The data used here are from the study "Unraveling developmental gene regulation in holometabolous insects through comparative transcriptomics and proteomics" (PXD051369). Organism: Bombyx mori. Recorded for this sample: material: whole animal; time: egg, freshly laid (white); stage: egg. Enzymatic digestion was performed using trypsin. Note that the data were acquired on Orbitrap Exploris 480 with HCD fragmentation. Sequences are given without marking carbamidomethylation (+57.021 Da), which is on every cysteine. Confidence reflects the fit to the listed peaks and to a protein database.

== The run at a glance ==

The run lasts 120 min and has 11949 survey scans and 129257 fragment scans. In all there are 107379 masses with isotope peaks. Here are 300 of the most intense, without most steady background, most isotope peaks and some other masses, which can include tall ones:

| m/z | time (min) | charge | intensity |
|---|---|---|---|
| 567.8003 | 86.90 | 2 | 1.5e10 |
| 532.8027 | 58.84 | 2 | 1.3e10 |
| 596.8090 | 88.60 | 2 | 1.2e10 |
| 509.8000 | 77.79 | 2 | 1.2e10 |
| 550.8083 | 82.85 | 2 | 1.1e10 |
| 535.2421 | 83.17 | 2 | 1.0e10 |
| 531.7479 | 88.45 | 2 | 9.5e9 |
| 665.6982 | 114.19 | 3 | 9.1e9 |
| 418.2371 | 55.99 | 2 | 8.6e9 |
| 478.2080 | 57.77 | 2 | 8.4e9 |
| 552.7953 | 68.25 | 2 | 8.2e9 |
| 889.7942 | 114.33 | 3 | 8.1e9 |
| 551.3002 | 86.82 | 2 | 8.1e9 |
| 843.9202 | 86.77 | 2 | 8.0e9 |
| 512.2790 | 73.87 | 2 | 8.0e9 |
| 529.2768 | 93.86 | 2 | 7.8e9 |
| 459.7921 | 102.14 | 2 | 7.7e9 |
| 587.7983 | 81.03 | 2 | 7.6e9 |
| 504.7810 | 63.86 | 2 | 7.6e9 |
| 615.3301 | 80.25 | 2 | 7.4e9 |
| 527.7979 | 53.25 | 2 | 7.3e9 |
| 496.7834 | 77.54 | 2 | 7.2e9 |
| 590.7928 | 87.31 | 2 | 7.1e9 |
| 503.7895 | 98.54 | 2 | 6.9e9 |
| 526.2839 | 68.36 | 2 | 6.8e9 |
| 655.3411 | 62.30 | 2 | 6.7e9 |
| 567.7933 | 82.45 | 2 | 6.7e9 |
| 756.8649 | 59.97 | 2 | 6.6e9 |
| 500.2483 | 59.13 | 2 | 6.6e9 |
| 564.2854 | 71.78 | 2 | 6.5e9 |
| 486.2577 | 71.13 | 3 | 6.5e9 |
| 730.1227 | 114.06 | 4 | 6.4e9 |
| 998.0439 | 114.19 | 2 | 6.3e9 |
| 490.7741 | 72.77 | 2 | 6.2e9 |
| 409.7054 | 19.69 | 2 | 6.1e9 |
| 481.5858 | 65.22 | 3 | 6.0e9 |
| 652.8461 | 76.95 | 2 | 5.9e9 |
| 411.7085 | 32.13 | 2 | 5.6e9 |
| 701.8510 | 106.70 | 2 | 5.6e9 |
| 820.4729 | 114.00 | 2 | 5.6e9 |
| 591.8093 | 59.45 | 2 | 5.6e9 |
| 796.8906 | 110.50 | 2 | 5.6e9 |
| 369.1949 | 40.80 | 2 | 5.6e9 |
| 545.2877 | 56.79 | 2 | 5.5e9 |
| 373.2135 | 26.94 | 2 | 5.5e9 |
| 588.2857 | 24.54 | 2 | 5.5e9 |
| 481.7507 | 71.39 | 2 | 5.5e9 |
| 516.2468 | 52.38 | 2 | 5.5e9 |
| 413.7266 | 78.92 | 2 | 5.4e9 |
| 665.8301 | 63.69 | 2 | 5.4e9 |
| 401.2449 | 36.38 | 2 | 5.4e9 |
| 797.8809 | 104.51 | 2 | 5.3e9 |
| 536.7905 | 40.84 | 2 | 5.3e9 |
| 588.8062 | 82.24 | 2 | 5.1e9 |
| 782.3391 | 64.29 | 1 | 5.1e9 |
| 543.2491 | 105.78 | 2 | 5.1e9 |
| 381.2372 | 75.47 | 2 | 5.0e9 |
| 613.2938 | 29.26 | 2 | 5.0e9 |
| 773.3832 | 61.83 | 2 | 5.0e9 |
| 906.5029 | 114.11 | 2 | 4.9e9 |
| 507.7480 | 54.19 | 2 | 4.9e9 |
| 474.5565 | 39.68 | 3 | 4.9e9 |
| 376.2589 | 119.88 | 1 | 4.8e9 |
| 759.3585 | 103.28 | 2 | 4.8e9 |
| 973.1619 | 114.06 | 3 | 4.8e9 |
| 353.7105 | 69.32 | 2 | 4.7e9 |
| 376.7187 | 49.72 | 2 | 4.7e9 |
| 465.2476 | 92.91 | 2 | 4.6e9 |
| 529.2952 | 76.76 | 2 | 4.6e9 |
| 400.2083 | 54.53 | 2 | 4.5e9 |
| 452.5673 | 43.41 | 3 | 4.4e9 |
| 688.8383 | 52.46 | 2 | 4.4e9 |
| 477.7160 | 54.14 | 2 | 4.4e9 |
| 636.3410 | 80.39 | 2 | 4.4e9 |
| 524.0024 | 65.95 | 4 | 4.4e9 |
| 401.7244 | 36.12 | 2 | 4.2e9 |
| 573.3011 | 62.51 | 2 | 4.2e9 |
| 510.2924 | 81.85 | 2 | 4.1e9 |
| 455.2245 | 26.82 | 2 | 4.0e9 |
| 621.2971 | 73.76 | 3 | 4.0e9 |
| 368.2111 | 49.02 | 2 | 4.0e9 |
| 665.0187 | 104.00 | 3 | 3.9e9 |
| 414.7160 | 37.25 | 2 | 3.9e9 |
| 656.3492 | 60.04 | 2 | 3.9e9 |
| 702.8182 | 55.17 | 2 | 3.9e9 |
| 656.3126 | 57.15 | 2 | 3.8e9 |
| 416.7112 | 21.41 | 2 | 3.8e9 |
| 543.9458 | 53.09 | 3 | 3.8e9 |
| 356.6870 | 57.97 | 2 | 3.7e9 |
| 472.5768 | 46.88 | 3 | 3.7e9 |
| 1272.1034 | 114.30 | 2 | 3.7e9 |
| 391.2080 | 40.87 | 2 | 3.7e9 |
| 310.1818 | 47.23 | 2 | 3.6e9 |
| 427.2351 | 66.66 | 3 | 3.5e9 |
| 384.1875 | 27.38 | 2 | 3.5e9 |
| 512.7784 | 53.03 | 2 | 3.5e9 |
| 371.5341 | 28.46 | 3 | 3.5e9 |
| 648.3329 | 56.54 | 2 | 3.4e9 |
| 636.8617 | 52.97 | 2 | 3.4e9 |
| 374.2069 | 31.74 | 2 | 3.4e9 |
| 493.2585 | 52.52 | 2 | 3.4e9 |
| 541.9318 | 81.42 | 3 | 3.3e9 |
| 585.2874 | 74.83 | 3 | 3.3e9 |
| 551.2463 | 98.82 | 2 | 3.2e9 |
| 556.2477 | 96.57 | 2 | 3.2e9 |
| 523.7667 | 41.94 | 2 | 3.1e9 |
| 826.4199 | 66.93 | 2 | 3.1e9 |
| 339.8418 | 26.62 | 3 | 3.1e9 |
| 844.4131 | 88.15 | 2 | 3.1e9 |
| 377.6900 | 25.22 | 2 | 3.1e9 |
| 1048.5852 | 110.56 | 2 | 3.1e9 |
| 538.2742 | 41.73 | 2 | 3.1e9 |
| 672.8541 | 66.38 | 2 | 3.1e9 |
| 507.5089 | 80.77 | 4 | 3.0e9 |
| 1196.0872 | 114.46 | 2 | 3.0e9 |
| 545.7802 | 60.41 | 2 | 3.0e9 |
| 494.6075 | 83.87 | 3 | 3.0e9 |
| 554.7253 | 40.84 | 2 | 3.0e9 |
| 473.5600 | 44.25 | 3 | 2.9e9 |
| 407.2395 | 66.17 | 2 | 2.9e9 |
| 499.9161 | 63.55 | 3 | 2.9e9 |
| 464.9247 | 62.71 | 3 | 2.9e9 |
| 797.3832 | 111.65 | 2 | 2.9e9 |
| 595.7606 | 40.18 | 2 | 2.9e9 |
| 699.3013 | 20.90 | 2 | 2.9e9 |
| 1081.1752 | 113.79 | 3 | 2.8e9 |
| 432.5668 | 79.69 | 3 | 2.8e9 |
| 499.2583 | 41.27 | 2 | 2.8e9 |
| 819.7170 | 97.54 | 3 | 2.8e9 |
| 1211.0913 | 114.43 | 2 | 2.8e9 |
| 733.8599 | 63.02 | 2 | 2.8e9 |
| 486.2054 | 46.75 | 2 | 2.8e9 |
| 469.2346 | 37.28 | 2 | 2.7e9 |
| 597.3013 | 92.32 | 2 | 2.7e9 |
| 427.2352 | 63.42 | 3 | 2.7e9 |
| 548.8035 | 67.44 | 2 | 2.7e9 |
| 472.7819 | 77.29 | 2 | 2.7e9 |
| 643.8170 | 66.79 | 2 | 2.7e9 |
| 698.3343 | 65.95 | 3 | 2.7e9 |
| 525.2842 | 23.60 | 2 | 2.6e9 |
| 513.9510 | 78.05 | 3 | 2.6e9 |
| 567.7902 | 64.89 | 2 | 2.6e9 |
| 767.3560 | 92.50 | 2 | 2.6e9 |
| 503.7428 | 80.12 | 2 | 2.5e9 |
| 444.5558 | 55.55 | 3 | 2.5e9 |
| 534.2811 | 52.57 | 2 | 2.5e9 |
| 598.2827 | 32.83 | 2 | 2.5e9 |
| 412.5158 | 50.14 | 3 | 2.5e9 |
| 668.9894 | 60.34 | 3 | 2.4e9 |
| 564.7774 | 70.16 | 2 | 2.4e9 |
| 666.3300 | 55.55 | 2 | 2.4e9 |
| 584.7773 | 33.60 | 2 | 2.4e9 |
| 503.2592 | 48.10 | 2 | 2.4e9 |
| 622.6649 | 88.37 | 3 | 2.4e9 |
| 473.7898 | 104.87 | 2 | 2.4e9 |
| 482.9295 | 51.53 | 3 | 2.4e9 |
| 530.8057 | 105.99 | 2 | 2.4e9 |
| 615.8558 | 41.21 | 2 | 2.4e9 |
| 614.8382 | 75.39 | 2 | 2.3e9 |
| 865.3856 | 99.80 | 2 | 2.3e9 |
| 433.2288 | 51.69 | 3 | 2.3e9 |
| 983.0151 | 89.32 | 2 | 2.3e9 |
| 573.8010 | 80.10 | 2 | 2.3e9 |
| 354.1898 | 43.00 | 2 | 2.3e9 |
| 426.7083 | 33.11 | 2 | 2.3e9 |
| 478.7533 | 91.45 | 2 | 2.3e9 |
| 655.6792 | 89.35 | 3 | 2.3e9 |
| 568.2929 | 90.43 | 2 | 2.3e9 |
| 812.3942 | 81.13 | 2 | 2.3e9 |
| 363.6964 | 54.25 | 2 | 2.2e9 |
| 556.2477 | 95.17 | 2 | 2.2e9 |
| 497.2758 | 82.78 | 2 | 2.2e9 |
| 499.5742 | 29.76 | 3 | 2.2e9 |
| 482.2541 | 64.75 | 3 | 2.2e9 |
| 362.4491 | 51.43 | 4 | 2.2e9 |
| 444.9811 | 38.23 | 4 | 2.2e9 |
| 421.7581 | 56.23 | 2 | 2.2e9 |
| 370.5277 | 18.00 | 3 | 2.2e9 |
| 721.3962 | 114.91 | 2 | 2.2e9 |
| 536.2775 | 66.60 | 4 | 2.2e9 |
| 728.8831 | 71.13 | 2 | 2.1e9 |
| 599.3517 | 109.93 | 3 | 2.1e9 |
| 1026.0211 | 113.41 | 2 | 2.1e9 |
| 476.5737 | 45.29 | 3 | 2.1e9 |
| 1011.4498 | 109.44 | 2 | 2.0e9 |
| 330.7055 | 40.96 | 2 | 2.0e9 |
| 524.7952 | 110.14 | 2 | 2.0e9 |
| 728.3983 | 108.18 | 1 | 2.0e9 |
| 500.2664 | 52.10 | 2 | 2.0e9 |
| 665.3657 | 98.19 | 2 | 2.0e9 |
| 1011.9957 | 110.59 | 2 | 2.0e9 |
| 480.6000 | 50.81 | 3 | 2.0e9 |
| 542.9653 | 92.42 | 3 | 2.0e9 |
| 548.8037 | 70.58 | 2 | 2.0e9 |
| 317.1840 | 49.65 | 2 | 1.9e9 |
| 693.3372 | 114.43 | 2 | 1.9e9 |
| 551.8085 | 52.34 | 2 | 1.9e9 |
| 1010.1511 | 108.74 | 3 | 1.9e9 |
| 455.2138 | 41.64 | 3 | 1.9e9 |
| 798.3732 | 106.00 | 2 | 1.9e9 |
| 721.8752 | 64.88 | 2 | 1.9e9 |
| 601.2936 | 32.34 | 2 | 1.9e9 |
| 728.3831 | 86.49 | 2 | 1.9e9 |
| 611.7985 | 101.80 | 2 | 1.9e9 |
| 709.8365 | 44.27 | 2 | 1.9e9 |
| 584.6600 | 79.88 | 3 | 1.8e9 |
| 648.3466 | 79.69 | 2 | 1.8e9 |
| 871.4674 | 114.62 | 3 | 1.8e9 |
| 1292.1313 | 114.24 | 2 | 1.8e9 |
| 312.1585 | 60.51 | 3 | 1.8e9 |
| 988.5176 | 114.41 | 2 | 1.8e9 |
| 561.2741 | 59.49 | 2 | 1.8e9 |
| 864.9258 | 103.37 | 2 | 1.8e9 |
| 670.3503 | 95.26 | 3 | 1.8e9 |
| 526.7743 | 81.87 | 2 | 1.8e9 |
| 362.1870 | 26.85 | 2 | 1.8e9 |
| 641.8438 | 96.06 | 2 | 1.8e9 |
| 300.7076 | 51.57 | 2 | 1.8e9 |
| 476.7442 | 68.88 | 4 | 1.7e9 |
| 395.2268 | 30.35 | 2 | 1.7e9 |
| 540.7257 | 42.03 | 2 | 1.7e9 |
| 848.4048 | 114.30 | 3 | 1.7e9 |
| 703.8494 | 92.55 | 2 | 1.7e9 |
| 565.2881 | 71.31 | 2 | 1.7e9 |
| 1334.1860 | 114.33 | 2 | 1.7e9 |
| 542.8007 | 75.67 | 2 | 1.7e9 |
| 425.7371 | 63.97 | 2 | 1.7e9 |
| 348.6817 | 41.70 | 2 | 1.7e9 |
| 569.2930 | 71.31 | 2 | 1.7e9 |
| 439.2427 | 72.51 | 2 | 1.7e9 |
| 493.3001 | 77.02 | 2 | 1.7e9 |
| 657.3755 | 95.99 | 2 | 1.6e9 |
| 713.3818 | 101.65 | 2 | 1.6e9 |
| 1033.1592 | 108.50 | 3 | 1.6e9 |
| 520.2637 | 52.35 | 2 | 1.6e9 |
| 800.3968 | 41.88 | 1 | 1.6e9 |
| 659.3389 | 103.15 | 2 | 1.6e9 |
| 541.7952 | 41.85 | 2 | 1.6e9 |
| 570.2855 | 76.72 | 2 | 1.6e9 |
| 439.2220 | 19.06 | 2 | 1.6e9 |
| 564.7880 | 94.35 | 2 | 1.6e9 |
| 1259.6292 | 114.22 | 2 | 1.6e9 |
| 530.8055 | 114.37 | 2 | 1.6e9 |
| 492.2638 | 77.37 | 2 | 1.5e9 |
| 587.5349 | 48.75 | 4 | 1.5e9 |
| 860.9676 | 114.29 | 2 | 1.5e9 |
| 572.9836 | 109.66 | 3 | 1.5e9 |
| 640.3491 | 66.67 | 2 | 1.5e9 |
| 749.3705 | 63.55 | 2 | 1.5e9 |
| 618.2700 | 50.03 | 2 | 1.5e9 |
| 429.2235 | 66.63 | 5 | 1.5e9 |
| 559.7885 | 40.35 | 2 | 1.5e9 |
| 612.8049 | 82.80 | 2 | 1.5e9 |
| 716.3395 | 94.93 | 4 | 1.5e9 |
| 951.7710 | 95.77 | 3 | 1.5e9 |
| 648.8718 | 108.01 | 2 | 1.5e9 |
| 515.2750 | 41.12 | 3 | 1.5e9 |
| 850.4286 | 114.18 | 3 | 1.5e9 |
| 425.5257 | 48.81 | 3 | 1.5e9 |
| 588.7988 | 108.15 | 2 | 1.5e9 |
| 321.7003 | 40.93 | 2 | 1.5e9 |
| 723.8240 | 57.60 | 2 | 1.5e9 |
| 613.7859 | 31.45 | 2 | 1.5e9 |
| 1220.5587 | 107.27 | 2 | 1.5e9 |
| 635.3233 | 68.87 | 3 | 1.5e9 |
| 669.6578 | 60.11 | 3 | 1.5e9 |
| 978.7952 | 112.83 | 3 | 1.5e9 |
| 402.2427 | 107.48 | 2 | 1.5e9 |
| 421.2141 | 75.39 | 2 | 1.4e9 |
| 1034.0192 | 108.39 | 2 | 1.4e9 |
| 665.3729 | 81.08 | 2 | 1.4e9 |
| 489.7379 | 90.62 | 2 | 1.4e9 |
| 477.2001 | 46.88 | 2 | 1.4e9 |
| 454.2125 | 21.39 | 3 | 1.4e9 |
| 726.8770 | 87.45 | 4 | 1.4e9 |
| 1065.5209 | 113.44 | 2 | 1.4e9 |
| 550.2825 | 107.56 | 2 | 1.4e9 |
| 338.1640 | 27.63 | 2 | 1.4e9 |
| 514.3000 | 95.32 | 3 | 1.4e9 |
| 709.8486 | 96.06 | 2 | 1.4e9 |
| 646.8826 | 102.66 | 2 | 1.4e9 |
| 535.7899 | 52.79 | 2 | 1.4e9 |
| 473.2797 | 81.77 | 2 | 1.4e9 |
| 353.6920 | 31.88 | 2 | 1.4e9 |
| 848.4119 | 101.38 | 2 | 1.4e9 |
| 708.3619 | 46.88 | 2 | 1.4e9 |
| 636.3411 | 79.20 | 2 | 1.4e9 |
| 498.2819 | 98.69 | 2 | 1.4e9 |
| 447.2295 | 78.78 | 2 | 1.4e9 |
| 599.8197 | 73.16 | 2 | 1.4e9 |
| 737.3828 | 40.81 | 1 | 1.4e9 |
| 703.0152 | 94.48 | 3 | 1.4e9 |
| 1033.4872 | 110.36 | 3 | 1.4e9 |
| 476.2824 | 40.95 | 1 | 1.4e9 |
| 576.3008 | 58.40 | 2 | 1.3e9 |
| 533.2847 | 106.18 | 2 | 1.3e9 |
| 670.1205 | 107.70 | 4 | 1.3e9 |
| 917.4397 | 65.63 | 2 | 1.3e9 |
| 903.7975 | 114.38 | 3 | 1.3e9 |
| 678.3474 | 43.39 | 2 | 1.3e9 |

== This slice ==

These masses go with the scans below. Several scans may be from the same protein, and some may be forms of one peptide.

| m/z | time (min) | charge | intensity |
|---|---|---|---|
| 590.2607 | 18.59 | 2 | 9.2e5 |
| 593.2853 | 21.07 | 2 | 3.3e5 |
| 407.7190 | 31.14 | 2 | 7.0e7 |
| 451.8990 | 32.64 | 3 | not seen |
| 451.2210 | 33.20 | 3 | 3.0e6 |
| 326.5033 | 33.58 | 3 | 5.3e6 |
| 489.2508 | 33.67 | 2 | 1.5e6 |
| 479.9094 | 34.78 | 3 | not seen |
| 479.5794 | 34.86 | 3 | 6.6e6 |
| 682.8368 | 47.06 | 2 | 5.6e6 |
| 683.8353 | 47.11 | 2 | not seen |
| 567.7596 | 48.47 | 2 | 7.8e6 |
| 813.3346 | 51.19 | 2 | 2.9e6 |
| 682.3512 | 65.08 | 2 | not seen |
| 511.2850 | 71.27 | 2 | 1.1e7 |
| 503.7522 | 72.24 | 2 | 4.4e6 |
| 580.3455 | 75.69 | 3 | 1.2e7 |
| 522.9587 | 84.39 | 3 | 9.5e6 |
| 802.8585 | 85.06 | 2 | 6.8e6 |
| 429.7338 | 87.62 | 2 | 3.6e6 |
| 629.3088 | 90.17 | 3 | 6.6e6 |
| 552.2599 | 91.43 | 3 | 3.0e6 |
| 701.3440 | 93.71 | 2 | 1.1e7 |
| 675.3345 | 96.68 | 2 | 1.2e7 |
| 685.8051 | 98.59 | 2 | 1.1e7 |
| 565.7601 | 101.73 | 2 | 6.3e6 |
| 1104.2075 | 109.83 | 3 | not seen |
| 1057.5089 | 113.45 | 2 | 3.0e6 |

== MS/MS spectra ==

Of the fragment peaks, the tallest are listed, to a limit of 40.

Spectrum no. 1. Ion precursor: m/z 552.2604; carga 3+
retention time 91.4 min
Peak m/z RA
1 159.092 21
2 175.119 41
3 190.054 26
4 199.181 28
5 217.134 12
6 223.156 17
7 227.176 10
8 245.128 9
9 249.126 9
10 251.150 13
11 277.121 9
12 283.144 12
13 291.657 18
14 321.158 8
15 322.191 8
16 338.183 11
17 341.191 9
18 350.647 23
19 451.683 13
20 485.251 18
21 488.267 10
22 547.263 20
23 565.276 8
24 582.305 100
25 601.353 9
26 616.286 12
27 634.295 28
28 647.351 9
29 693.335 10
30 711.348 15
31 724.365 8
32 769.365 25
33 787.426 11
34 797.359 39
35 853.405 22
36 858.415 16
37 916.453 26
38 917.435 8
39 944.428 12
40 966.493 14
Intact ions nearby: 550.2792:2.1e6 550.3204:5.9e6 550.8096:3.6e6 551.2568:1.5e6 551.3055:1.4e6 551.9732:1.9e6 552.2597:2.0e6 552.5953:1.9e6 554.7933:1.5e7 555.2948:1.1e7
What it could be:
- QRFDSYFEPFYR	very strong, 99%
Protein: SSD domain-containing protein (A0A8R2R8Q2)
Matched peaks:
582.31  y4+
175.12  y1+
797.36  b6+
634.30  b5+
769.37  a6+
547.26  b4+
485.25  y3+
291.66  y4++
858.42  y6+
711.35  y5+
217.13  internal PF-CO
616.29  b5-H2O+
944.43  b7+
283.14  y4-NH3++
338.18  y2+
693.34  y5-H2O+
245.13  internal PF
277.12  internal FE
249.13  internal FE-CO
321.16  y2-NH3+
565.28  y4-NH3+

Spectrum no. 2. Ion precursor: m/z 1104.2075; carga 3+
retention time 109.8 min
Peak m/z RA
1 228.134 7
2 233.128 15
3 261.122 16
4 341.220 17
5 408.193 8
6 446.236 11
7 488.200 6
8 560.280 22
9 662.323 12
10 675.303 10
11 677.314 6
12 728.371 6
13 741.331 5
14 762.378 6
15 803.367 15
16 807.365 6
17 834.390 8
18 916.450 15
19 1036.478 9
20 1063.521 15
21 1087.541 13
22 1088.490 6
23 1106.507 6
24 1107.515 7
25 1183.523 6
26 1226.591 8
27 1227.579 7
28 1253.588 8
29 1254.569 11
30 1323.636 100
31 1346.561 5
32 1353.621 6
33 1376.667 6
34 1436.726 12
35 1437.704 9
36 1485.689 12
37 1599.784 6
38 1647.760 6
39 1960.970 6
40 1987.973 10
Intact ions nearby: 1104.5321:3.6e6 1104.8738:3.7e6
What it could be:
- LVQPEERPSPQDFSTYLPYFLQDNPSSR	strong, 90%
Protein: SSD domain-containing protein (A0A8R2R8Q2)
Matched peaks:
1323.64  y11+
560.28  y5+
341.22  b3+
261.12  internal PY
233.13  internal PY-CO
803.37  y7+
1063.52  y9+
916.45  y8+
1436.73  y12+
662.32  y11++
1485.69  y25++
446.24  y4+
1987.97  b17+
675.30  y6+
408.19  internal PYF
1226.59  y10+
228.13  internal VQ
762.38  b13++
1599.78  y13+
1376.67  b12+

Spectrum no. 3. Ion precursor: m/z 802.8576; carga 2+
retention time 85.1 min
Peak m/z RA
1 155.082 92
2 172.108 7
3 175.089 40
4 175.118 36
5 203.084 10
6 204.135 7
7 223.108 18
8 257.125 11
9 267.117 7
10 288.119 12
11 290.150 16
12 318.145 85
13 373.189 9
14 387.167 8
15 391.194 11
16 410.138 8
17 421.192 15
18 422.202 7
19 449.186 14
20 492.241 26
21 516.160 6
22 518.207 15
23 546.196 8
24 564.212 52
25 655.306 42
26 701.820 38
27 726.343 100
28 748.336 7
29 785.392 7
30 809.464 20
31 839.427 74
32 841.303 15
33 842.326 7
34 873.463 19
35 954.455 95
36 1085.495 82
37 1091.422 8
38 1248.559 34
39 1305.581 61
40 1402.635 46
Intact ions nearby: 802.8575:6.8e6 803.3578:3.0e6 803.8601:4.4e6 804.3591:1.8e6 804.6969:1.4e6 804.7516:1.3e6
What it could be:
- AMPGYMDIAYTSER	very strong, 99%
Protein: SSD domain-containing protein (A0A8R2R8Q2)
Matched peaks:
726.34  y6+
954.46  y8+
155.08  internal PG
318.15  internal PGY
1085.50  y9+
839.43  y7+
1305.58  y11+
564.21  internal PGYMD
1402.64  y12+
655.31  y5+
175.09  a2+
701.82  y12++
175.12  y1+
1248.56  y10+
492.24  y4+
449.19  internal MPGY
391.19  y3+
203.08  b2+
410.14  internal YMD

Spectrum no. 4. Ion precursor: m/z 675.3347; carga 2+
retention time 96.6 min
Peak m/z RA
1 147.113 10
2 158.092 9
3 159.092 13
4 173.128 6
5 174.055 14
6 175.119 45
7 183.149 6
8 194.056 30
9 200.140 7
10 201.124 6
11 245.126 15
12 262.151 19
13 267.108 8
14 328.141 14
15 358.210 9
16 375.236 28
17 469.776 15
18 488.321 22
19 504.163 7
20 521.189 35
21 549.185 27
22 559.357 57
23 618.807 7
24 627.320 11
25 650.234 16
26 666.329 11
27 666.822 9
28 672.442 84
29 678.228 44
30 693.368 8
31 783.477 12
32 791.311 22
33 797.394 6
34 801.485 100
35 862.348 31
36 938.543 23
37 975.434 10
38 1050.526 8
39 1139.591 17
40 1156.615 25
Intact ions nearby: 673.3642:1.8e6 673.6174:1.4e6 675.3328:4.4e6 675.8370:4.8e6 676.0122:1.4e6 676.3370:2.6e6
What it could be:
- (ac)-TGVDEILNYQR	moderate, 65%
Protein: J domain-containing protein (jdp, Q9U6V7), if the peptide is right
Matched peaks:
175.12  y1+
666.33  precursor-H2O++
666.82  precursor-NH3++
158.09  y1-NH3+
1050.53  y8+
693.37  y5+

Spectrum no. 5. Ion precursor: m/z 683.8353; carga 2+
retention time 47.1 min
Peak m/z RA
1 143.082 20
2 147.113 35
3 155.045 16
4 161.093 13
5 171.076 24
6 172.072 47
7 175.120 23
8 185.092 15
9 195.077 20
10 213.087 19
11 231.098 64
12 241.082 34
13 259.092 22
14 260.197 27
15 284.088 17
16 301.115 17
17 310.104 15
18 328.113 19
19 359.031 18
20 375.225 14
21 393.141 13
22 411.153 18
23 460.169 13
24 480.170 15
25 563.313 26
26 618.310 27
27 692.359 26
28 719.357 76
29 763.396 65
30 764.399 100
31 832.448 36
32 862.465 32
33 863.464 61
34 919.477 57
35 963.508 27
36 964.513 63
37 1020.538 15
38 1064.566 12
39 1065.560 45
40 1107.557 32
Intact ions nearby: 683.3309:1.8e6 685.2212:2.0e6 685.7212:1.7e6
What it could be:
- GNETTVAESSLTR picked at isotope +2	strong, 90%
Protein: SSD domain-containing protein (A0A8R2R8Q2)
Matched peaks:
764.40  y7+ 13C
763.40  y7+
964.51  y9+ 13C
863.46  y8+ 13C
172.07  b2+
1065.56  y10+ 13C
862.47  y8+
963.51  y9+
692.36  y6+
563.31  y5+
175.12  y1+
301.12  b3+
284.09  b3-NH3+
155.05  b2-NH3+
1064.57  y10+

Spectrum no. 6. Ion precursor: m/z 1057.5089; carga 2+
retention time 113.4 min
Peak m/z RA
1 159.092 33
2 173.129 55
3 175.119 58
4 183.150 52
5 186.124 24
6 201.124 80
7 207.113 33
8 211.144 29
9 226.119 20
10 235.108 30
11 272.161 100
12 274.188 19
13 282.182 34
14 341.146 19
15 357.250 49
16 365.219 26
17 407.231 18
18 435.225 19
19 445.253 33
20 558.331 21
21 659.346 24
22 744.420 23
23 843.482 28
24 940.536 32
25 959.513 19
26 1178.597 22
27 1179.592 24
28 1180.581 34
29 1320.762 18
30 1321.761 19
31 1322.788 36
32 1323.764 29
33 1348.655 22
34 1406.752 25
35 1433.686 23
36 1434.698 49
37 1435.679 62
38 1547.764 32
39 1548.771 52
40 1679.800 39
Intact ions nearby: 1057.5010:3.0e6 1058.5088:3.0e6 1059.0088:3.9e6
What it could be: no peptide assigned

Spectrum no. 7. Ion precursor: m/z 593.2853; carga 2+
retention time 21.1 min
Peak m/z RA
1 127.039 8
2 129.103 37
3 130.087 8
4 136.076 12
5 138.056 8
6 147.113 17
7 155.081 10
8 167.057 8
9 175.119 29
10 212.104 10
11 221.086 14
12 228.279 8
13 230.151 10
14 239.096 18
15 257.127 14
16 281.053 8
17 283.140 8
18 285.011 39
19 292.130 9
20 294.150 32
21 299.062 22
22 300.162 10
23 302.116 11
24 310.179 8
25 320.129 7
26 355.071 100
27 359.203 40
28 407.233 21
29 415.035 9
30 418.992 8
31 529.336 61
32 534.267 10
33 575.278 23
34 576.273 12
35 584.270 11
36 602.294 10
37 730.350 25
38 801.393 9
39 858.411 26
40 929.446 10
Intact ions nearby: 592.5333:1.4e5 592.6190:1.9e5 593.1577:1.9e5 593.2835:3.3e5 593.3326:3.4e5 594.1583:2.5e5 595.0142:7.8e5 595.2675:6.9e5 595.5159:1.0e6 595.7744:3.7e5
What it could be:
- AGAGAGAGAGADPSR	very strong, 99%
Protein: Uncharacterized protein (A0A8R2M8A0)
Matched peaks:
359.20  y3+
175.12  y1+
858.41  y10+
730.35  y8+
257.13  b4+
584.27  b9+
602.29  y6+
929.45  y11+
801.39  y9+

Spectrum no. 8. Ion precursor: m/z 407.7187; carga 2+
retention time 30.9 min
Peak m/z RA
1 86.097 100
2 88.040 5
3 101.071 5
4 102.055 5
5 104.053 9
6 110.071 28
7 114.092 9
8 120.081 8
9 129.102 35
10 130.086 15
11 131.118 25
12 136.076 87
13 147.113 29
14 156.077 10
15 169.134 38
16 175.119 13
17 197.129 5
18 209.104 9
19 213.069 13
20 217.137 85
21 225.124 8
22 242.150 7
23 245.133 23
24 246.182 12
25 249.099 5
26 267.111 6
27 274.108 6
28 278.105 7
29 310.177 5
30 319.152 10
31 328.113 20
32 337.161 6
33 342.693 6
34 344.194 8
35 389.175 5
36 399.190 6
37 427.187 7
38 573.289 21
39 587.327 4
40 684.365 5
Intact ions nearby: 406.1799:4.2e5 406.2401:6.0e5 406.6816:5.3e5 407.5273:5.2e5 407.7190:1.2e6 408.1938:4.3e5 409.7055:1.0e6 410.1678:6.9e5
What it could be:
- LQPDDVK	weak, 40%
Protein: tRNA pseudouridine synthase (A0A8R2LZJ8), if the peptide is right
Matched peaks:
86.10  L/I immonium
129.10  y1-H2O+
147.11  y1+
573.29  y5+
328.11  internal PDD
130.09  y1-NH3+
246.18  y2+
225.12  b2-NH3+
242.15  b2+
101.07  Q immonium
88.04  D immonium

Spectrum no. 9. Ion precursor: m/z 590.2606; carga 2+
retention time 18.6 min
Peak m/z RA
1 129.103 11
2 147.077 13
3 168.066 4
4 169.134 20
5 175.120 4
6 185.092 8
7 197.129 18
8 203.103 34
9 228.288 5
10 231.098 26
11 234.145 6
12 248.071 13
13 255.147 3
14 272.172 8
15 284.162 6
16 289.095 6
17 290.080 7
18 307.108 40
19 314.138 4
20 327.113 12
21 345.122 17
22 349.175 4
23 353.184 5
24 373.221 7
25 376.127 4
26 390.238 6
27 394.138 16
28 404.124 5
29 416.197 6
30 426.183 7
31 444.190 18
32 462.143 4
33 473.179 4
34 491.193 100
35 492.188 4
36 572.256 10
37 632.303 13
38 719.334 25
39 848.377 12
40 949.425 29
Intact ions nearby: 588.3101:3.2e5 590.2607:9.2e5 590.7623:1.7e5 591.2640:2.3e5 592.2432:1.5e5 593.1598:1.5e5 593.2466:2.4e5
What it could be:
- TETESGSDTPR	very strong, 99%
Protein: Rac GTPase-activating protein 1 (A0A8R1WGE3)
Matched peaks:
203.10  a2+
949.43  y9+
231.10  b2+
719.33  y7+
632.30  y6+
848.38  y8+
272.17  y2+
373.22  y3+
175.12  y1+
314.14  b3-H2O+
255.15  y2-NH3+

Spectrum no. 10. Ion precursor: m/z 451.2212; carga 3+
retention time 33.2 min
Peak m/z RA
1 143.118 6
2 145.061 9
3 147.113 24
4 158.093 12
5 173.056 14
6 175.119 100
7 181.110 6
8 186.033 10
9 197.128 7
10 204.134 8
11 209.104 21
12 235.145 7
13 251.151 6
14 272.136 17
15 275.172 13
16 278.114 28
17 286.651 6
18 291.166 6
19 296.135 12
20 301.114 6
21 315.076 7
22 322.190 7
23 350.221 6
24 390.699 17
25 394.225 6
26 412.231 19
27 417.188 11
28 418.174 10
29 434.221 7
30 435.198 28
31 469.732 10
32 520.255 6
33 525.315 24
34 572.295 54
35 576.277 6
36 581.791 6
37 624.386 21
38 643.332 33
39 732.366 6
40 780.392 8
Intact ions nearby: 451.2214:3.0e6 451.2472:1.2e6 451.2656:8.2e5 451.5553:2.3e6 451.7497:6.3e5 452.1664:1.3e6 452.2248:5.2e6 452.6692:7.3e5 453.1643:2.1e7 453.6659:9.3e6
What it could be:
- GDQLSAHAPYHR	very strong, 99%
Protein: SSD domain-containing protein (A0A8R2R8Q2)
Matched peaks:
175.12  y1+
572.30  y4+
643.33  y5+
209.10  internal AH
390.70  y6++
173.06  b2+
296.14  internal SAH
158.09  y1-NH3+
469.73  y8++
145.06  a2+
780.39  y6+
181.11  internal AH-CO
286.65  y4++
581.79  y10-NH3++
301.11  b3+
Looks chimeric with: GGYVLHAGK, charge 2, m/z 451.25; its peaks: y1+ 147.11, y2+ 204.13, y3+ 275.17, b3+ 278.11, y4+ 412.23, y5+ 525.32, y6+ 624.39

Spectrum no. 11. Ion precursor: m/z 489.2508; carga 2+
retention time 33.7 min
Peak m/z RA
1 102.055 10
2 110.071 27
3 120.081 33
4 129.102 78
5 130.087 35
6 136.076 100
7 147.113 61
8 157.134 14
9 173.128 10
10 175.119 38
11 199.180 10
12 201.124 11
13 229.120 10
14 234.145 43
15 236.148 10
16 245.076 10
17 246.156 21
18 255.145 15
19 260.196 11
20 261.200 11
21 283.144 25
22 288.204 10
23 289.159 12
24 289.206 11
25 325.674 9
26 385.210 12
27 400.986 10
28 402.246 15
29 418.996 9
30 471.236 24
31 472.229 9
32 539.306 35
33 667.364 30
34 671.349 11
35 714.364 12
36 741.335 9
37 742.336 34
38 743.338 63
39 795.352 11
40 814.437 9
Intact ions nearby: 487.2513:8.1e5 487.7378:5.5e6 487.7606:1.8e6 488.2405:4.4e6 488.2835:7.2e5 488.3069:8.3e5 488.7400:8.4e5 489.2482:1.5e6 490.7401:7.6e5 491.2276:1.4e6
What it could be:
- YFQHLNR	very strong, 99%
Protein: SSD domain-containing protein (A0A8R2R8Q2)
Matched peaks:
136.08  Y immonium
175.12  y1+
539.31  y4+
120.08  F immonium
667.36  y5+
110.07  H immonium
283.14  a2+
402.25  y3+
289.16  y2+
814.44  y6+
325.67  y5-NH3++

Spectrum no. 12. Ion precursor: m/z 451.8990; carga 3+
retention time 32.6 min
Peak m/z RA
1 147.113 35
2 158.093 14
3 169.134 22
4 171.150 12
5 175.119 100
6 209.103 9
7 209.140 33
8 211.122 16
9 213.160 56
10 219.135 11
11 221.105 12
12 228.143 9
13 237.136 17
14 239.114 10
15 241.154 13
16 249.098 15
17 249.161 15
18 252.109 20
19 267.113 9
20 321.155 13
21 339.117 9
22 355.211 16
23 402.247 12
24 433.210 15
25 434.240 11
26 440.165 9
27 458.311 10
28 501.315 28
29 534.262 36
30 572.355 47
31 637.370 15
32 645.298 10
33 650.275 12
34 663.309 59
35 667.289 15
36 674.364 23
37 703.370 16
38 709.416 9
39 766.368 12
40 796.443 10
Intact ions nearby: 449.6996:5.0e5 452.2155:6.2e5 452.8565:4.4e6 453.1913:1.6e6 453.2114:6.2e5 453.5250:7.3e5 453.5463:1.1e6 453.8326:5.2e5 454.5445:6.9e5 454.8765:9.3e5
What it could be:
- GGHAAYSHAVNLR picked at isotope +1	very strong, 99%
Protein: SSD domain-containing protein (A0A8R2R8Q2)
Matched peaks:
175.12  y1+
572.36  y5+
501.32  y4+
252.11  b3+
355.21  y6++
158.09  y1-NH3+
402.25  y3+
796.44  y7+
709.42  y6+

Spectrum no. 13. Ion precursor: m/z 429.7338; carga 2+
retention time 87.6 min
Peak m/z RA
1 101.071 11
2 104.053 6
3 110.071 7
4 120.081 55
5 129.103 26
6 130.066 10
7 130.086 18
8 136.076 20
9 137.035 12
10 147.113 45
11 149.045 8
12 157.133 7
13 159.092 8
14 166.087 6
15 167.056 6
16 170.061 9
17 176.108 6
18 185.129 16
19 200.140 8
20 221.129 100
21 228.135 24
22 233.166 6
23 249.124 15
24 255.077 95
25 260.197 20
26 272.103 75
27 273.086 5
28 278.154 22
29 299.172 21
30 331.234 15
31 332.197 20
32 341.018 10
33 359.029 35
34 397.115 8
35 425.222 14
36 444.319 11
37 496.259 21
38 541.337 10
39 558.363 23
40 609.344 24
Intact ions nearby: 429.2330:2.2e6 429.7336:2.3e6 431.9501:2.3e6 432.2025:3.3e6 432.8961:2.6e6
What it could be:
- TFIAFMK picked at isotope +1	very strong, 99%
Protein: SSD domain-containing protein (A0A8R2R8Q2)
Matched peaks:
221.13  a2+
120.08  F immonium
147.11  y1+
129.10  y1-H2O+
609.34  y5+
278.15  y2+
496.26  y4+
332.20  internal FIA
130.09  y1-NH3+
249.12  b2+
425.22  y3+
104.05  M immonium

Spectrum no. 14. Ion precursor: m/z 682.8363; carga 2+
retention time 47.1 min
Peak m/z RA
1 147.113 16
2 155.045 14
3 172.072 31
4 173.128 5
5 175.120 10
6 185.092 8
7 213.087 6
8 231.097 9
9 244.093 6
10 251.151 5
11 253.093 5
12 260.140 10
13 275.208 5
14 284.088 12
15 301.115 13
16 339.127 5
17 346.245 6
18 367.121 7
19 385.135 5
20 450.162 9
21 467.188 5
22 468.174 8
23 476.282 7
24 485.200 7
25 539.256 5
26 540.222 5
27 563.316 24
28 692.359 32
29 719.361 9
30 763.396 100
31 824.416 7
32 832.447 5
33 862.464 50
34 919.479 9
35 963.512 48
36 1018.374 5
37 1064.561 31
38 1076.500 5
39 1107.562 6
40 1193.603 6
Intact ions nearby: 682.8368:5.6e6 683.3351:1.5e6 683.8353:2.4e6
What it could be:
- GNETTVAESSLTR	very strong, 99%
Protein: SSD domain-containing protein (A0A8R2R8Q2)
Matched peaks:
763.40  y7+
862.46  y8+
963.51  y9+
692.36  y6+
1064.56  y10+
172.07  b2+
563.32  y5+
155.05  b2-NH3+
301.12  b3+
284.09  b3-NH3+
175.12  y1+
231.10  internal ET
476.28  y4+
485.20  b5-H2O+
213.09  internal ET-H2O
244.09  internal NE
1193.60  y11+
385.14  b4-NH3+

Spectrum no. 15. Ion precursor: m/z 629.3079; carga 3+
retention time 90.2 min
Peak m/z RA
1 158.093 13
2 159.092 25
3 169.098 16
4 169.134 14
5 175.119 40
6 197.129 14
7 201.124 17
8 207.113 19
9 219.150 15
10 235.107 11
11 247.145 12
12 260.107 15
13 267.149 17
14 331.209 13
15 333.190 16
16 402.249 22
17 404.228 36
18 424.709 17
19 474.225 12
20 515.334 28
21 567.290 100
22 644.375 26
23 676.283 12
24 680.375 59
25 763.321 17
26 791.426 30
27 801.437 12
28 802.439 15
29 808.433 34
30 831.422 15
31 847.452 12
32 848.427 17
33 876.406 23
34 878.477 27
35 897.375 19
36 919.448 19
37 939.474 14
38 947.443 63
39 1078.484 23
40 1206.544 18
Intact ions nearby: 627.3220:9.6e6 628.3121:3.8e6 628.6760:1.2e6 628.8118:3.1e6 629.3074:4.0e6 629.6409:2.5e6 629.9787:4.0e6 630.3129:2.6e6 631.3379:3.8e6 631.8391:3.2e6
What it could be:
- FCRPDSLAMQIYAASR	very strong, 99%
Protein: SSD domain-containing protein (A0A8R2R8Q2)
Matched peaks:
567.29  y5+
947.44  b8+
680.38  y6+
175.12  y1+
404.23  y4+
808.43  y7+
876.41  b7+
1078.48  b9+
207.11  internal YA-CO
919.45  a8+
1206.54  b10+
201.12  internal SL
763.32  b6+
333.19  y3+
260.11  internal MQ
939.47  y8+
158.09  y1-NH3+
474.23  b8++
676.28  b5+
235.11  internal YA
Looks chimeric with: FKGNYGDDISFELAGVR, charge 3, m/z 629.98; its peaks: y3+ 331.21, y4+ 402.25, y5+ 515.33, y6+ 644.38, y8+ 878.48, b8+ 897.38

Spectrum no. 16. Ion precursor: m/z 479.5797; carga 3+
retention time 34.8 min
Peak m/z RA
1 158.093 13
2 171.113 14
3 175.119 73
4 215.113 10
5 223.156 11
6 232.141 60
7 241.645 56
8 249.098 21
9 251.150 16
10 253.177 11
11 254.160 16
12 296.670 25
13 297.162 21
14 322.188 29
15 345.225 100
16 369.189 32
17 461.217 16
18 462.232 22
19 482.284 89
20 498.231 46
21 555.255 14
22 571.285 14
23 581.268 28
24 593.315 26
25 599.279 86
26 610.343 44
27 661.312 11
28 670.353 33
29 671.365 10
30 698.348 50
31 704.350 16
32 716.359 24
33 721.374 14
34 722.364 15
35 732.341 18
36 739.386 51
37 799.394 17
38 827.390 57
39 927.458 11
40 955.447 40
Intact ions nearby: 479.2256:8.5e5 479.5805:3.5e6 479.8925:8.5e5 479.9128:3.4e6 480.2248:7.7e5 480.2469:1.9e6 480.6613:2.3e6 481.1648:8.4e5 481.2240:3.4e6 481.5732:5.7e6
What it could be:
- RPDETVEQHIGR	very strong, 99%
Protein: SSD domain-containing protein (A0A8R2R8Q2)
Matched peaks:
345.23  y3+
482.28  y4+
599.28  b5+
175.12  y1+
232.14  y2+
827.39  b7+
241.65  y4++
739.39  y6+
698.35  b6+
498.23  b4+
610.34  y5+
955.45  b8+
670.35  a6+
369.19  b3+
581.27  b5-H2O+
593.32  y5-NH3+
297.16  y5-NH3++
799.39  a7+
254.16  b2+
251.15  internal HI
722.36  y6-NH3+
721.37  y6-H2O+
571.29  a5+
171.11  internal IG
158.09  y1-NH3+
223.16  internal HI-CO
927.46  a8+
215.11  y2-NH3+

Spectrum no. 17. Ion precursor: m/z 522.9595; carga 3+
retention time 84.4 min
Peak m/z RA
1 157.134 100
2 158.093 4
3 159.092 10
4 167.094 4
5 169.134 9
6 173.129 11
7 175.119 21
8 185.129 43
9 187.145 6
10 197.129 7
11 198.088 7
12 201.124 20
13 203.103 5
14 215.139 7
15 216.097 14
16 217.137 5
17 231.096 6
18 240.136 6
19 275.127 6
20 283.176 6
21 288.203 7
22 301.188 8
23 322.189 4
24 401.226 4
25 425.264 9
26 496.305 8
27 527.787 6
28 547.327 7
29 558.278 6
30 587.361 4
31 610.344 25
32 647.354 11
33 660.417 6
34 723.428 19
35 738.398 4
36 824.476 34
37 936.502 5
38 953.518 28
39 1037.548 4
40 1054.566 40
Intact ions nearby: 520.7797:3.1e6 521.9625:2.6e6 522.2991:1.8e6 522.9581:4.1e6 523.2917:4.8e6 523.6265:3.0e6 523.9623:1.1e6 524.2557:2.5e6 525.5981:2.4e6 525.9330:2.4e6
What it could be:
- ALAGSLTETLNAHLR	very strong, 99%
Protein: SSD domain-containing protein (A0A8R2R8Q2)
Matched peaks:
157.13  a2+
185.13  b2+
1054.57  y9+
824.48  y7+
953.52  y8+
610.34  y5+
175.12  y1+
201.12  internal SL
723.43  y6+
216.10  internal AGS
173.13  internal SL-CO
647.35  y12-H2O++
425.26  y3+
496.31  y4+
288.20  y2+
197.13  internal LT-H2O
198.09  internal AGS-H2O
215.14  internal LT
187.15  internal LT-CO
231.10  internal TE
527.79  y9++
203.10  internal TE-CO
322.19  internal AHL
1037.55  y9-NH3+
158.09  y1-NH3+

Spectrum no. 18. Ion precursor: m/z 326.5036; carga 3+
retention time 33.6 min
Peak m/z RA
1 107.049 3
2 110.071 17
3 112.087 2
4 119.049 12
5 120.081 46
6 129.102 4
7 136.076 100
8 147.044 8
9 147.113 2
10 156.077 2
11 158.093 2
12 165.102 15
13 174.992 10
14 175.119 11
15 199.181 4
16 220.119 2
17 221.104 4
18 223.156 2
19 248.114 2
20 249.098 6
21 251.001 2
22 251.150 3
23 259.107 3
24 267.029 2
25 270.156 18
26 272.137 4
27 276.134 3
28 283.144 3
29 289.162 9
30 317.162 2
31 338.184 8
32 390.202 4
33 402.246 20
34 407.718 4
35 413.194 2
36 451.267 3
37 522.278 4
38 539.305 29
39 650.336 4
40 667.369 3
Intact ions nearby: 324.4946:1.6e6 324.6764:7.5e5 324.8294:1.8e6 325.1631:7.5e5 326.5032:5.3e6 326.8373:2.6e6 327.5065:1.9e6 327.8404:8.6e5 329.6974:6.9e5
Same neutral mass as scan 11, in a different charge state and at about the same time. The peaks in common include scan 11's y1+, y2+, y3+, y4+ and y5+.
What it could be:
- YFQHLNR	very strong, 99%
Protein: SSD domain-containing protein (A0A8R2R8Q2)
Matched peaks:
136.08  Y immonium
120.08  F immonium
539.31  y4+
402.25  y3+
270.16  y4++
110.07  H immonium
175.12  y1+
289.16  y2+
407.72  y6++
650.34  y5-NH3+
272.14  y2-NH3+
522.28  y4-NH3+
251.15  internal HL
283.14  a2+
667.37  y5+
276.13  internal FQ
112.09  R-NH3 immonium
413.19  internal FQH
223.16  internal HL-CO
158.09  y1-NH3+

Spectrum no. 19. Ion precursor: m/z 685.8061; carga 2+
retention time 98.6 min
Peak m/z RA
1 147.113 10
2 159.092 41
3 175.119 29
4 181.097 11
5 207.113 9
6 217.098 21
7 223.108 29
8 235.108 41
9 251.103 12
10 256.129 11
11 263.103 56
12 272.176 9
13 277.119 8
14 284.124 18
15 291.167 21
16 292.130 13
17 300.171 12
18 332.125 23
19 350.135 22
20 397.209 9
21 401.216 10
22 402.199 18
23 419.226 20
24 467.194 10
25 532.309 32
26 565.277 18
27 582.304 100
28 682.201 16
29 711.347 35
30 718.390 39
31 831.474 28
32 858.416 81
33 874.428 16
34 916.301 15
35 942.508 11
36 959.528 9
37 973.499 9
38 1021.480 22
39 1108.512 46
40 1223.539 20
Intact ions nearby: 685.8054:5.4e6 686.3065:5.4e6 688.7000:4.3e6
Compared with scan 1, the neutral mass is about 284.16 Da lighter. The peaks in common include scan 1's y1+, y4+, y5+ and y6+. Shifted by that mass: scan 1's b4+ to 263.10 (b2+ here), b5+ to 350.14 (b3+ here).
What it could be:
- FDSYFEPFYR	very strong, 99%
Protein: SSD domain-containing protein (A0A8R2R8Q2)
Matched peaks:
582.30  y4+
858.42  y6+
263.10  b2+
1108.51  y8+
235.11  a2+
711.35  y5+
175.12  y1+
223.11  internal SY-CO
332.13  b3-H2O+
1021.48  y7+
350.14  b3+
1223.54  y9+
565.28  y4-NH3+
251.10  internal SY
277.12  internal FE

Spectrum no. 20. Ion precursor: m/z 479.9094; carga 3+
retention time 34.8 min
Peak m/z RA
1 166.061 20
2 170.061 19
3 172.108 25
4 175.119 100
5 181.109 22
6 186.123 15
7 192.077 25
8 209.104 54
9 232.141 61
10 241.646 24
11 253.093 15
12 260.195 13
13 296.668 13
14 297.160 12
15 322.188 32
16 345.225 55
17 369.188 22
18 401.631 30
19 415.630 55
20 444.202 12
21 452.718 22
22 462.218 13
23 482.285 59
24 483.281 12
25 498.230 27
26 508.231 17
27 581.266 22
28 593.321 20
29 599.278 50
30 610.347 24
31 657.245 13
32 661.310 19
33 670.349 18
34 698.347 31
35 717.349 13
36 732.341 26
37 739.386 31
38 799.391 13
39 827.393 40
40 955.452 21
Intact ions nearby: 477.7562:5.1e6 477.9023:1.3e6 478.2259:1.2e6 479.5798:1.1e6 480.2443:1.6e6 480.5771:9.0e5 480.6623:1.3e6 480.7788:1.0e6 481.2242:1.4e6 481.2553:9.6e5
What it could be:
- RPDETVEQHIGR picked at isotope +1	strong, 90%
Protein: SSD domain-containing protein (A0A8R2R8Q2)
Matched peaks:
175.12  y1+
232.14  y2+
482.29  y4+
345.23  y3+
599.28  b5+
827.39  b7+
739.39  y6+
698.35  b6+
498.23  b4+
241.65  y4++
610.35  y5+
581.27  b5-H2O+
369.19  b3+
955.45  b8+
593.32  y5-NH3+
670.35  a6+
799.39  a7+
297.16  y5-NH3++

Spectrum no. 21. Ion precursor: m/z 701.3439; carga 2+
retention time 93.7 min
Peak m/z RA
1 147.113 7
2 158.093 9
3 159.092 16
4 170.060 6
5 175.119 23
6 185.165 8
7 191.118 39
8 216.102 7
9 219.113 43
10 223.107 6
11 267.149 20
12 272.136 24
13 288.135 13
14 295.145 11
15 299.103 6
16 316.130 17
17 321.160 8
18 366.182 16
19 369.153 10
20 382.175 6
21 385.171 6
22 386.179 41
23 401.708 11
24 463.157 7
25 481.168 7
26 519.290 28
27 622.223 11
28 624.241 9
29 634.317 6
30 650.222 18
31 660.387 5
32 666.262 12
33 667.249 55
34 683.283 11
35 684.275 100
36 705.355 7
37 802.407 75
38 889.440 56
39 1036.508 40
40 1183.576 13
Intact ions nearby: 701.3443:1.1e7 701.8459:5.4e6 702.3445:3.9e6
What it could be:
- AFFFSPADTGVSR	very strong, 99%
Protein: Rac GTPase-activating protein 1 (A0A8R1WGE3)
Matched peaks:
802.41  y8+
889.44  y9+
219.11  b2+
1036.51  y10+
191.12  a2+
519.29  y5+
175.12  y1+
267.15  internal FF-CO
366.18  b3+
1183.58  y11+
295.15  internal FF
401.71  y8++
158.09  y1-NH3+
705.36  y7+
634.32  y6+
385.17  internal PADT
382.18  internal FFS

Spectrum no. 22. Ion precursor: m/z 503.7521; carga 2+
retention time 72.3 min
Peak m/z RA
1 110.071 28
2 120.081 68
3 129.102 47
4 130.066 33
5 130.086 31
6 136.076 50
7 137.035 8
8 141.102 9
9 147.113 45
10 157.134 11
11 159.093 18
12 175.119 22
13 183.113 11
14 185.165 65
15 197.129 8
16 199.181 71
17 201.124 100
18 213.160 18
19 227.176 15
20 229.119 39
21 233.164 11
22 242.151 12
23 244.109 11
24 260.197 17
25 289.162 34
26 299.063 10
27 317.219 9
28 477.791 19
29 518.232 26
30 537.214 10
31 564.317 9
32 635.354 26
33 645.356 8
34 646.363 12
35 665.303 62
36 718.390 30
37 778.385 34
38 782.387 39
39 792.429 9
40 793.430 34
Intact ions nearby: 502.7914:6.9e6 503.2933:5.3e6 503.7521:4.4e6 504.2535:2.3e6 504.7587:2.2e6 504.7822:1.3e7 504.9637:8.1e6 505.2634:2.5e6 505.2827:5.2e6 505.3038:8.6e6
What it could be:
- DLLFNDNR	very strong, 99%
Protein: Rac GTPase-activating protein 1 (A0A8R1WGE3)
Matched peaks:
201.12  a2+
120.08  F immonium
665.30  y5+
229.12  b2+
289.16  y2+
778.39  y6+
518.23  y4+
175.12  y1+

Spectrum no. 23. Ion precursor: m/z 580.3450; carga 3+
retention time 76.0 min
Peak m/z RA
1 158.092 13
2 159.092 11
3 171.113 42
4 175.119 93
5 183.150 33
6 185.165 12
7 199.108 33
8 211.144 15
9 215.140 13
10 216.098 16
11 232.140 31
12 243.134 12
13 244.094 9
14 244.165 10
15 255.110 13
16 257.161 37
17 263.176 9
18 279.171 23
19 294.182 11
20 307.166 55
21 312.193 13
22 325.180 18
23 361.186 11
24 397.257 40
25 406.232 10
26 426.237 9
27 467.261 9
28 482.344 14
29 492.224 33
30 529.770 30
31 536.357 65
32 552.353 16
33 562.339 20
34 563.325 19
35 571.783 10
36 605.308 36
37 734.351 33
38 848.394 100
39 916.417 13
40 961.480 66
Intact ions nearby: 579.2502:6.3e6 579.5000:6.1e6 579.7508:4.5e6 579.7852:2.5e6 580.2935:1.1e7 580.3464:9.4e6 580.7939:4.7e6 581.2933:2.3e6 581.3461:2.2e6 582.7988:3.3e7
What it could be: no confident match

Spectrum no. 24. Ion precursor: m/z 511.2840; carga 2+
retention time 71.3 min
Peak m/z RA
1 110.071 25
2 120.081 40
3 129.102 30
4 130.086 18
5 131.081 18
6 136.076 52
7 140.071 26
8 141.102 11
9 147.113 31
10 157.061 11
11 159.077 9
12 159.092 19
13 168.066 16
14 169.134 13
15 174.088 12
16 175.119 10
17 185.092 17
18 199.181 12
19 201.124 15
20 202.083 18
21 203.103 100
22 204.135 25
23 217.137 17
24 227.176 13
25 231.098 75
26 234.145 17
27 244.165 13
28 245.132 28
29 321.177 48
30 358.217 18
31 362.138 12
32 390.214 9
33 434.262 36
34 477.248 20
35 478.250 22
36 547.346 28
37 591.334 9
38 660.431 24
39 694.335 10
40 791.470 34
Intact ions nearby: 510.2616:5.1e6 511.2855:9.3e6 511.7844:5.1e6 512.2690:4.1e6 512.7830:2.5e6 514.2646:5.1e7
What it could be:
- TEMLIISSK	very strong, 99%
Protein: SSD domain-containing protein (A0A8R2R8Q2)
Matched peaks:
203.10  a2+
231.10  b2+
321.18  y3+
434.26  y4+
791.47  y7+
147.11  y1+
129.10  y1-H2O+
547.35  y5+
245.13  internal ML
660.43  y6+
358.22  internal MLI
130.09  y1-NH3+
217.14  internal ML-CO
234.15  y2+
201.12  internal IS
227.18  internal LI
199.18  internal LI-CO
362.14  b3+

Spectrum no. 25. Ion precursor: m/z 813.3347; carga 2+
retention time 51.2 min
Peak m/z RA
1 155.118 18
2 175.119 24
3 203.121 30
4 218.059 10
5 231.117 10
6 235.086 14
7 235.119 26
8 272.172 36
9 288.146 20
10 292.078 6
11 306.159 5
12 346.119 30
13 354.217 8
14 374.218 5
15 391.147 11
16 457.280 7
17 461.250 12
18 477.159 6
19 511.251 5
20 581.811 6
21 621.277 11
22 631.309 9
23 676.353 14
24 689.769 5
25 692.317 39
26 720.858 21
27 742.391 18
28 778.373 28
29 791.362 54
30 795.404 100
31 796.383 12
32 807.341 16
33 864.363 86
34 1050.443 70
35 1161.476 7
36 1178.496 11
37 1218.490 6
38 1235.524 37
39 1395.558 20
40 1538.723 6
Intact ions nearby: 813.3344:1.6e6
What it could be:
- VMCGQWGDACSAQR	very strong, 99%
Protein: SSD domain-containing protein (A0A8R2R8Q2)
Matched peaks:
864.36  y8+
1050.44  y9+
692.32  y6+
1235.52  y11+
203.12  a2+
346.12  internal CGQ
175.12  y1+
1395.56  y12+
807.34  y7+
461.25  y4+
621.28  y5+
391.15  b3+
1178.50  y10+
218.06  internal CG
231.12  b2+
1161.48  y10-NH3+
1218.49  y11-NH3+
292.08  internal MC
477.16  internal MCGQ
374.22  y3+
689.77  y12-NH3++

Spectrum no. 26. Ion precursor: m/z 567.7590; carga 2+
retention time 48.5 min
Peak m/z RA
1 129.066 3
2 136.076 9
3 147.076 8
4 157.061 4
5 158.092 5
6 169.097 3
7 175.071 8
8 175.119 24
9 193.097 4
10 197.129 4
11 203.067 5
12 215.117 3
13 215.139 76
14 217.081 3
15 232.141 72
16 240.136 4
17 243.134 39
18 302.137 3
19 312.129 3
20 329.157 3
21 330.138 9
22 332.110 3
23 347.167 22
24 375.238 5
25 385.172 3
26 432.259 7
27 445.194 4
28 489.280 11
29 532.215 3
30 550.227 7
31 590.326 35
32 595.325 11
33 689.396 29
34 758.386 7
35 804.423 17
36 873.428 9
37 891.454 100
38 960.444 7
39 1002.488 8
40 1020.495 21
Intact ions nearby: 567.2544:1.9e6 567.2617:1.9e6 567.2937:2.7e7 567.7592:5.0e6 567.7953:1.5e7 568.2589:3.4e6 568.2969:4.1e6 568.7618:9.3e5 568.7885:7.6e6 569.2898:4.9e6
What it could be:
- SSSDYYGSLR	very strong, 99%
Protein: SSD domain-containing protein (A0A8R2R8Q2)
Matched peaks:
175.12  y1+
595.33  y5+
136.08  Y immonium
147.08  a2+
175.07  b2+
758.39  y6+
432.26  y4+
960.44  y8+
158.09  y1-NH3+
375.24  y3+
157.06  b2-H2O+
Looks chimeric with: LESDVTNSIR, charge 2, m/z 567.29; its peaks: b2+ 243.13, b4+ 445.19, y4+ 489.28, y5+ 590.33, y6+ 689.40, y7+ 804.42, y8+ 891.45, y9+ 1020.50

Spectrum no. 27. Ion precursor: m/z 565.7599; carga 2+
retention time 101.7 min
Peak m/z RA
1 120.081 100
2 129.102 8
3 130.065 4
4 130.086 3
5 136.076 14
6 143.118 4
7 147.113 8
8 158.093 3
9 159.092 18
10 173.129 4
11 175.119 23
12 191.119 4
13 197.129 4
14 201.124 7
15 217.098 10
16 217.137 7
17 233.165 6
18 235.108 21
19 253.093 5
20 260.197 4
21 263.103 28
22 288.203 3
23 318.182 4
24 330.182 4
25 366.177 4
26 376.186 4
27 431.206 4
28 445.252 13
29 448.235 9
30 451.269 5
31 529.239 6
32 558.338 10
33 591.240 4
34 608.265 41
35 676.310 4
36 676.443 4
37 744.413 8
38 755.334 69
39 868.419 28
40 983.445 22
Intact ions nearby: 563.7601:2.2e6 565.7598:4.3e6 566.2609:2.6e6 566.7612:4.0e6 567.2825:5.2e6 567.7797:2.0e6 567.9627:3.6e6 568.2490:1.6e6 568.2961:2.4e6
What it could be:
- FDIFCCLR	very strong, 99%
Protein: SSD domain-containing protein (A0A8R2R8Q2)
Matched peaks:
120.08  F immonium
755.33  y5+
608.27  y4+
263.10  b2+
868.42  y6+
175.12  y1+
983.45  y7+
235.11  a2+
448.24  y3+
591.24  y4-NH3+
431.21  y3-NH3+
376.19  b3+
158.09  y1-NH3+
288.20  y2+
Looks chimeric with: HDIYFANSAGIFVLK, charge 3, m/z 565.63; its peaks: y1+ 147.11, b2+ 253.09, y2+ 260.20, b3+ 366.18, b4+ 529.24, b5+ 676.31, y6+ 676.44

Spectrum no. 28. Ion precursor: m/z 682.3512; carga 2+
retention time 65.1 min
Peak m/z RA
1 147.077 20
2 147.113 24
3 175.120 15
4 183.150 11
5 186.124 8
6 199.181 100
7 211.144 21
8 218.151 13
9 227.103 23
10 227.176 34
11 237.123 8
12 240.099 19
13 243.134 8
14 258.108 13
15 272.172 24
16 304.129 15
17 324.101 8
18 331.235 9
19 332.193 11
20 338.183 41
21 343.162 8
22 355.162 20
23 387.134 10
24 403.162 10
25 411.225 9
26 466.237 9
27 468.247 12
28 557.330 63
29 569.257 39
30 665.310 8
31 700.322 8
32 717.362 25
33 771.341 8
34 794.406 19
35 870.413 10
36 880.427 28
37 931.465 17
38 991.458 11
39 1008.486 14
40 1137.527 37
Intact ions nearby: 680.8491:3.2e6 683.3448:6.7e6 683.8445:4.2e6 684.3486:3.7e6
What it could be:
- IIEQYCPEIAK	very strong, 99%
Protein: SSD domain-containing protein (A0A8R2R8Q2)
Matched peaks:
199.18  a2+
557.33  y5+
1137.53  y9+
227.18  b2+
880.43  y7+
717.36  y6+
147.11  y1+
227.10  internal PE
240.10  internal EQ-H2O
1008.49  y8+
218.15  y2+
258.11  internal EQ
991.46  y8-NH3+
387.13  internal CPE
331.24  y3+
411.23  internal PEIA
243.13  internal IE
324.10  internal YC

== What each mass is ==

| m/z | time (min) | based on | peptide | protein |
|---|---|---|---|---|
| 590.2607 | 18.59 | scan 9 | TETESGSDTPR | Rac GTPase-activating protein 1 (A0A8R1WGE3) |
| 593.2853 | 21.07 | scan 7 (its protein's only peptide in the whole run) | AGAGAGAGAGADPSR | Uncharacterized protein (A0A8R2M8A0) (rests on one peptide) |
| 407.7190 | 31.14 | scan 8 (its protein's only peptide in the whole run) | LQPDDVK (only a guess) | tRNA pseudouridine synthase (A0A8R2LZJ8), if the peptide is right (rests on one peptide) |
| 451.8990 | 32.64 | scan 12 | GGHAAYSHAVNLR picked at isotope +1 | SSD domain-containing protein (A0A8R2R8Q2) |
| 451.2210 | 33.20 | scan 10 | GDQLSAHAPYHR | SSD domain-containing protein (A0A8R2R8Q2) |
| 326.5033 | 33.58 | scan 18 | YFQHLNR | SSD domain-containing protein (A0A8R2R8Q2) |
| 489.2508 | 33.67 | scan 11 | YFQHLNR | SSD domain-containing protein (A0A8R2R8Q2) |
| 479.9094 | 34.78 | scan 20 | RPDETVEQHIGR picked at isotope +1 | SSD domain-containing protein (A0A8R2R8Q2) |
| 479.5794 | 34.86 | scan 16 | RPDETVEQHIGR | SSD domain-containing protein (A0A8R2R8Q2) |
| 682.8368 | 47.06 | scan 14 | GNETTVAESSLTR | SSD domain-containing protein (A0A8R2R8Q2) |
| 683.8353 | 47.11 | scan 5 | GNETTVAESSLTR picked at isotope +2 | SSD domain-containing protein (A0A8R2R8Q2) |
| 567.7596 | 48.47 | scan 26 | SSSDYYGSLR | SSD domain-containing protein (A0A8R2R8Q2) |
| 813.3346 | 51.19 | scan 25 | VMCGQWGDACSAQR | SSD domain-containing protein (A0A8R2R8Q2) |
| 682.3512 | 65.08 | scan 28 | IIEQYCPEIAK | SSD domain-containing protein (A0A8R2R8Q2) |
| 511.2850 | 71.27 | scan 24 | TEMLIISSK | SSD domain-containing protein (A0A8R2R8Q2) |
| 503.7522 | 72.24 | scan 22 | DLLFNDNR | Rac GTPase-activating protein 1 (A0A8R1WGE3) |
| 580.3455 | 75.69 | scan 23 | unknown | - |
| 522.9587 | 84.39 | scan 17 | ALAGSLTETLNAHLR | SSD domain-containing protein (A0A8R2R8Q2) |
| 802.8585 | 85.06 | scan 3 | AMPGYMDIAYTSER | SSD domain-containing protein (A0A8R2R8Q2) |
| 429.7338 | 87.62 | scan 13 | TFIAFMK picked at isotope +1 | SSD domain-containing protein (A0A8R2R8Q2) |
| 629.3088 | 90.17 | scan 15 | FCRPDSLAMQIYAASR | SSD domain-containing protein (A0A8R2R8Q2) |
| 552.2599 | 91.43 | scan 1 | QRFDSYFEPFYR | SSD domain-containing protein (A0A8R2R8Q2) |
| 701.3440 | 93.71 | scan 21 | AFFFSPADTGVSR | Rac GTPase-activating protein 1 (A0A8R1WGE3) |
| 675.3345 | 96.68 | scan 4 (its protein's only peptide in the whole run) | (ac)-TGVDEILNYQR (uncertain) | jdp, if the peptide is right (rests on one peptide) |
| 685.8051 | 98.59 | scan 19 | FDSYFEPFYR | SSD domain-containing protein (A0A8R2R8Q2) |
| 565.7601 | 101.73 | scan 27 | FDIFCCLR | SSD domain-containing protein (A0A8R2R8Q2) |
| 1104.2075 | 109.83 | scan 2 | LVQPEERPSPQDFSTYLPYFLQDNPSSR | SSD domain-containing protein (A0A8R2R8Q2) |
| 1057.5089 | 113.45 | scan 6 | unknown | - |

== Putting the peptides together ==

- Scans 1, 2, 3, 5, 10, 11, 12, 13, 14, 15, 16, 17, 18, 19, 20, 24, 25, 26, 27 and 28: 17 peptides of SSD domain-containing protein (A0A8R2R8Q2). These scans cover residues 68-78, 179-192, 427-447, 568-579, 607-613, 619-632, 740-751, 820-827, 899-905, 942-957, 1011-1038, 1042-1054, 1077-1086, 1090-1104 and 1303-1315 of its 1334 residues.
- Scans 9, 21 and 22: 3 peptides of Rac GTPase-activating protein 1 (A0A8R1WGE3). These scans cover residues 114-121, 285-295 and 587-599 of its 606 residues.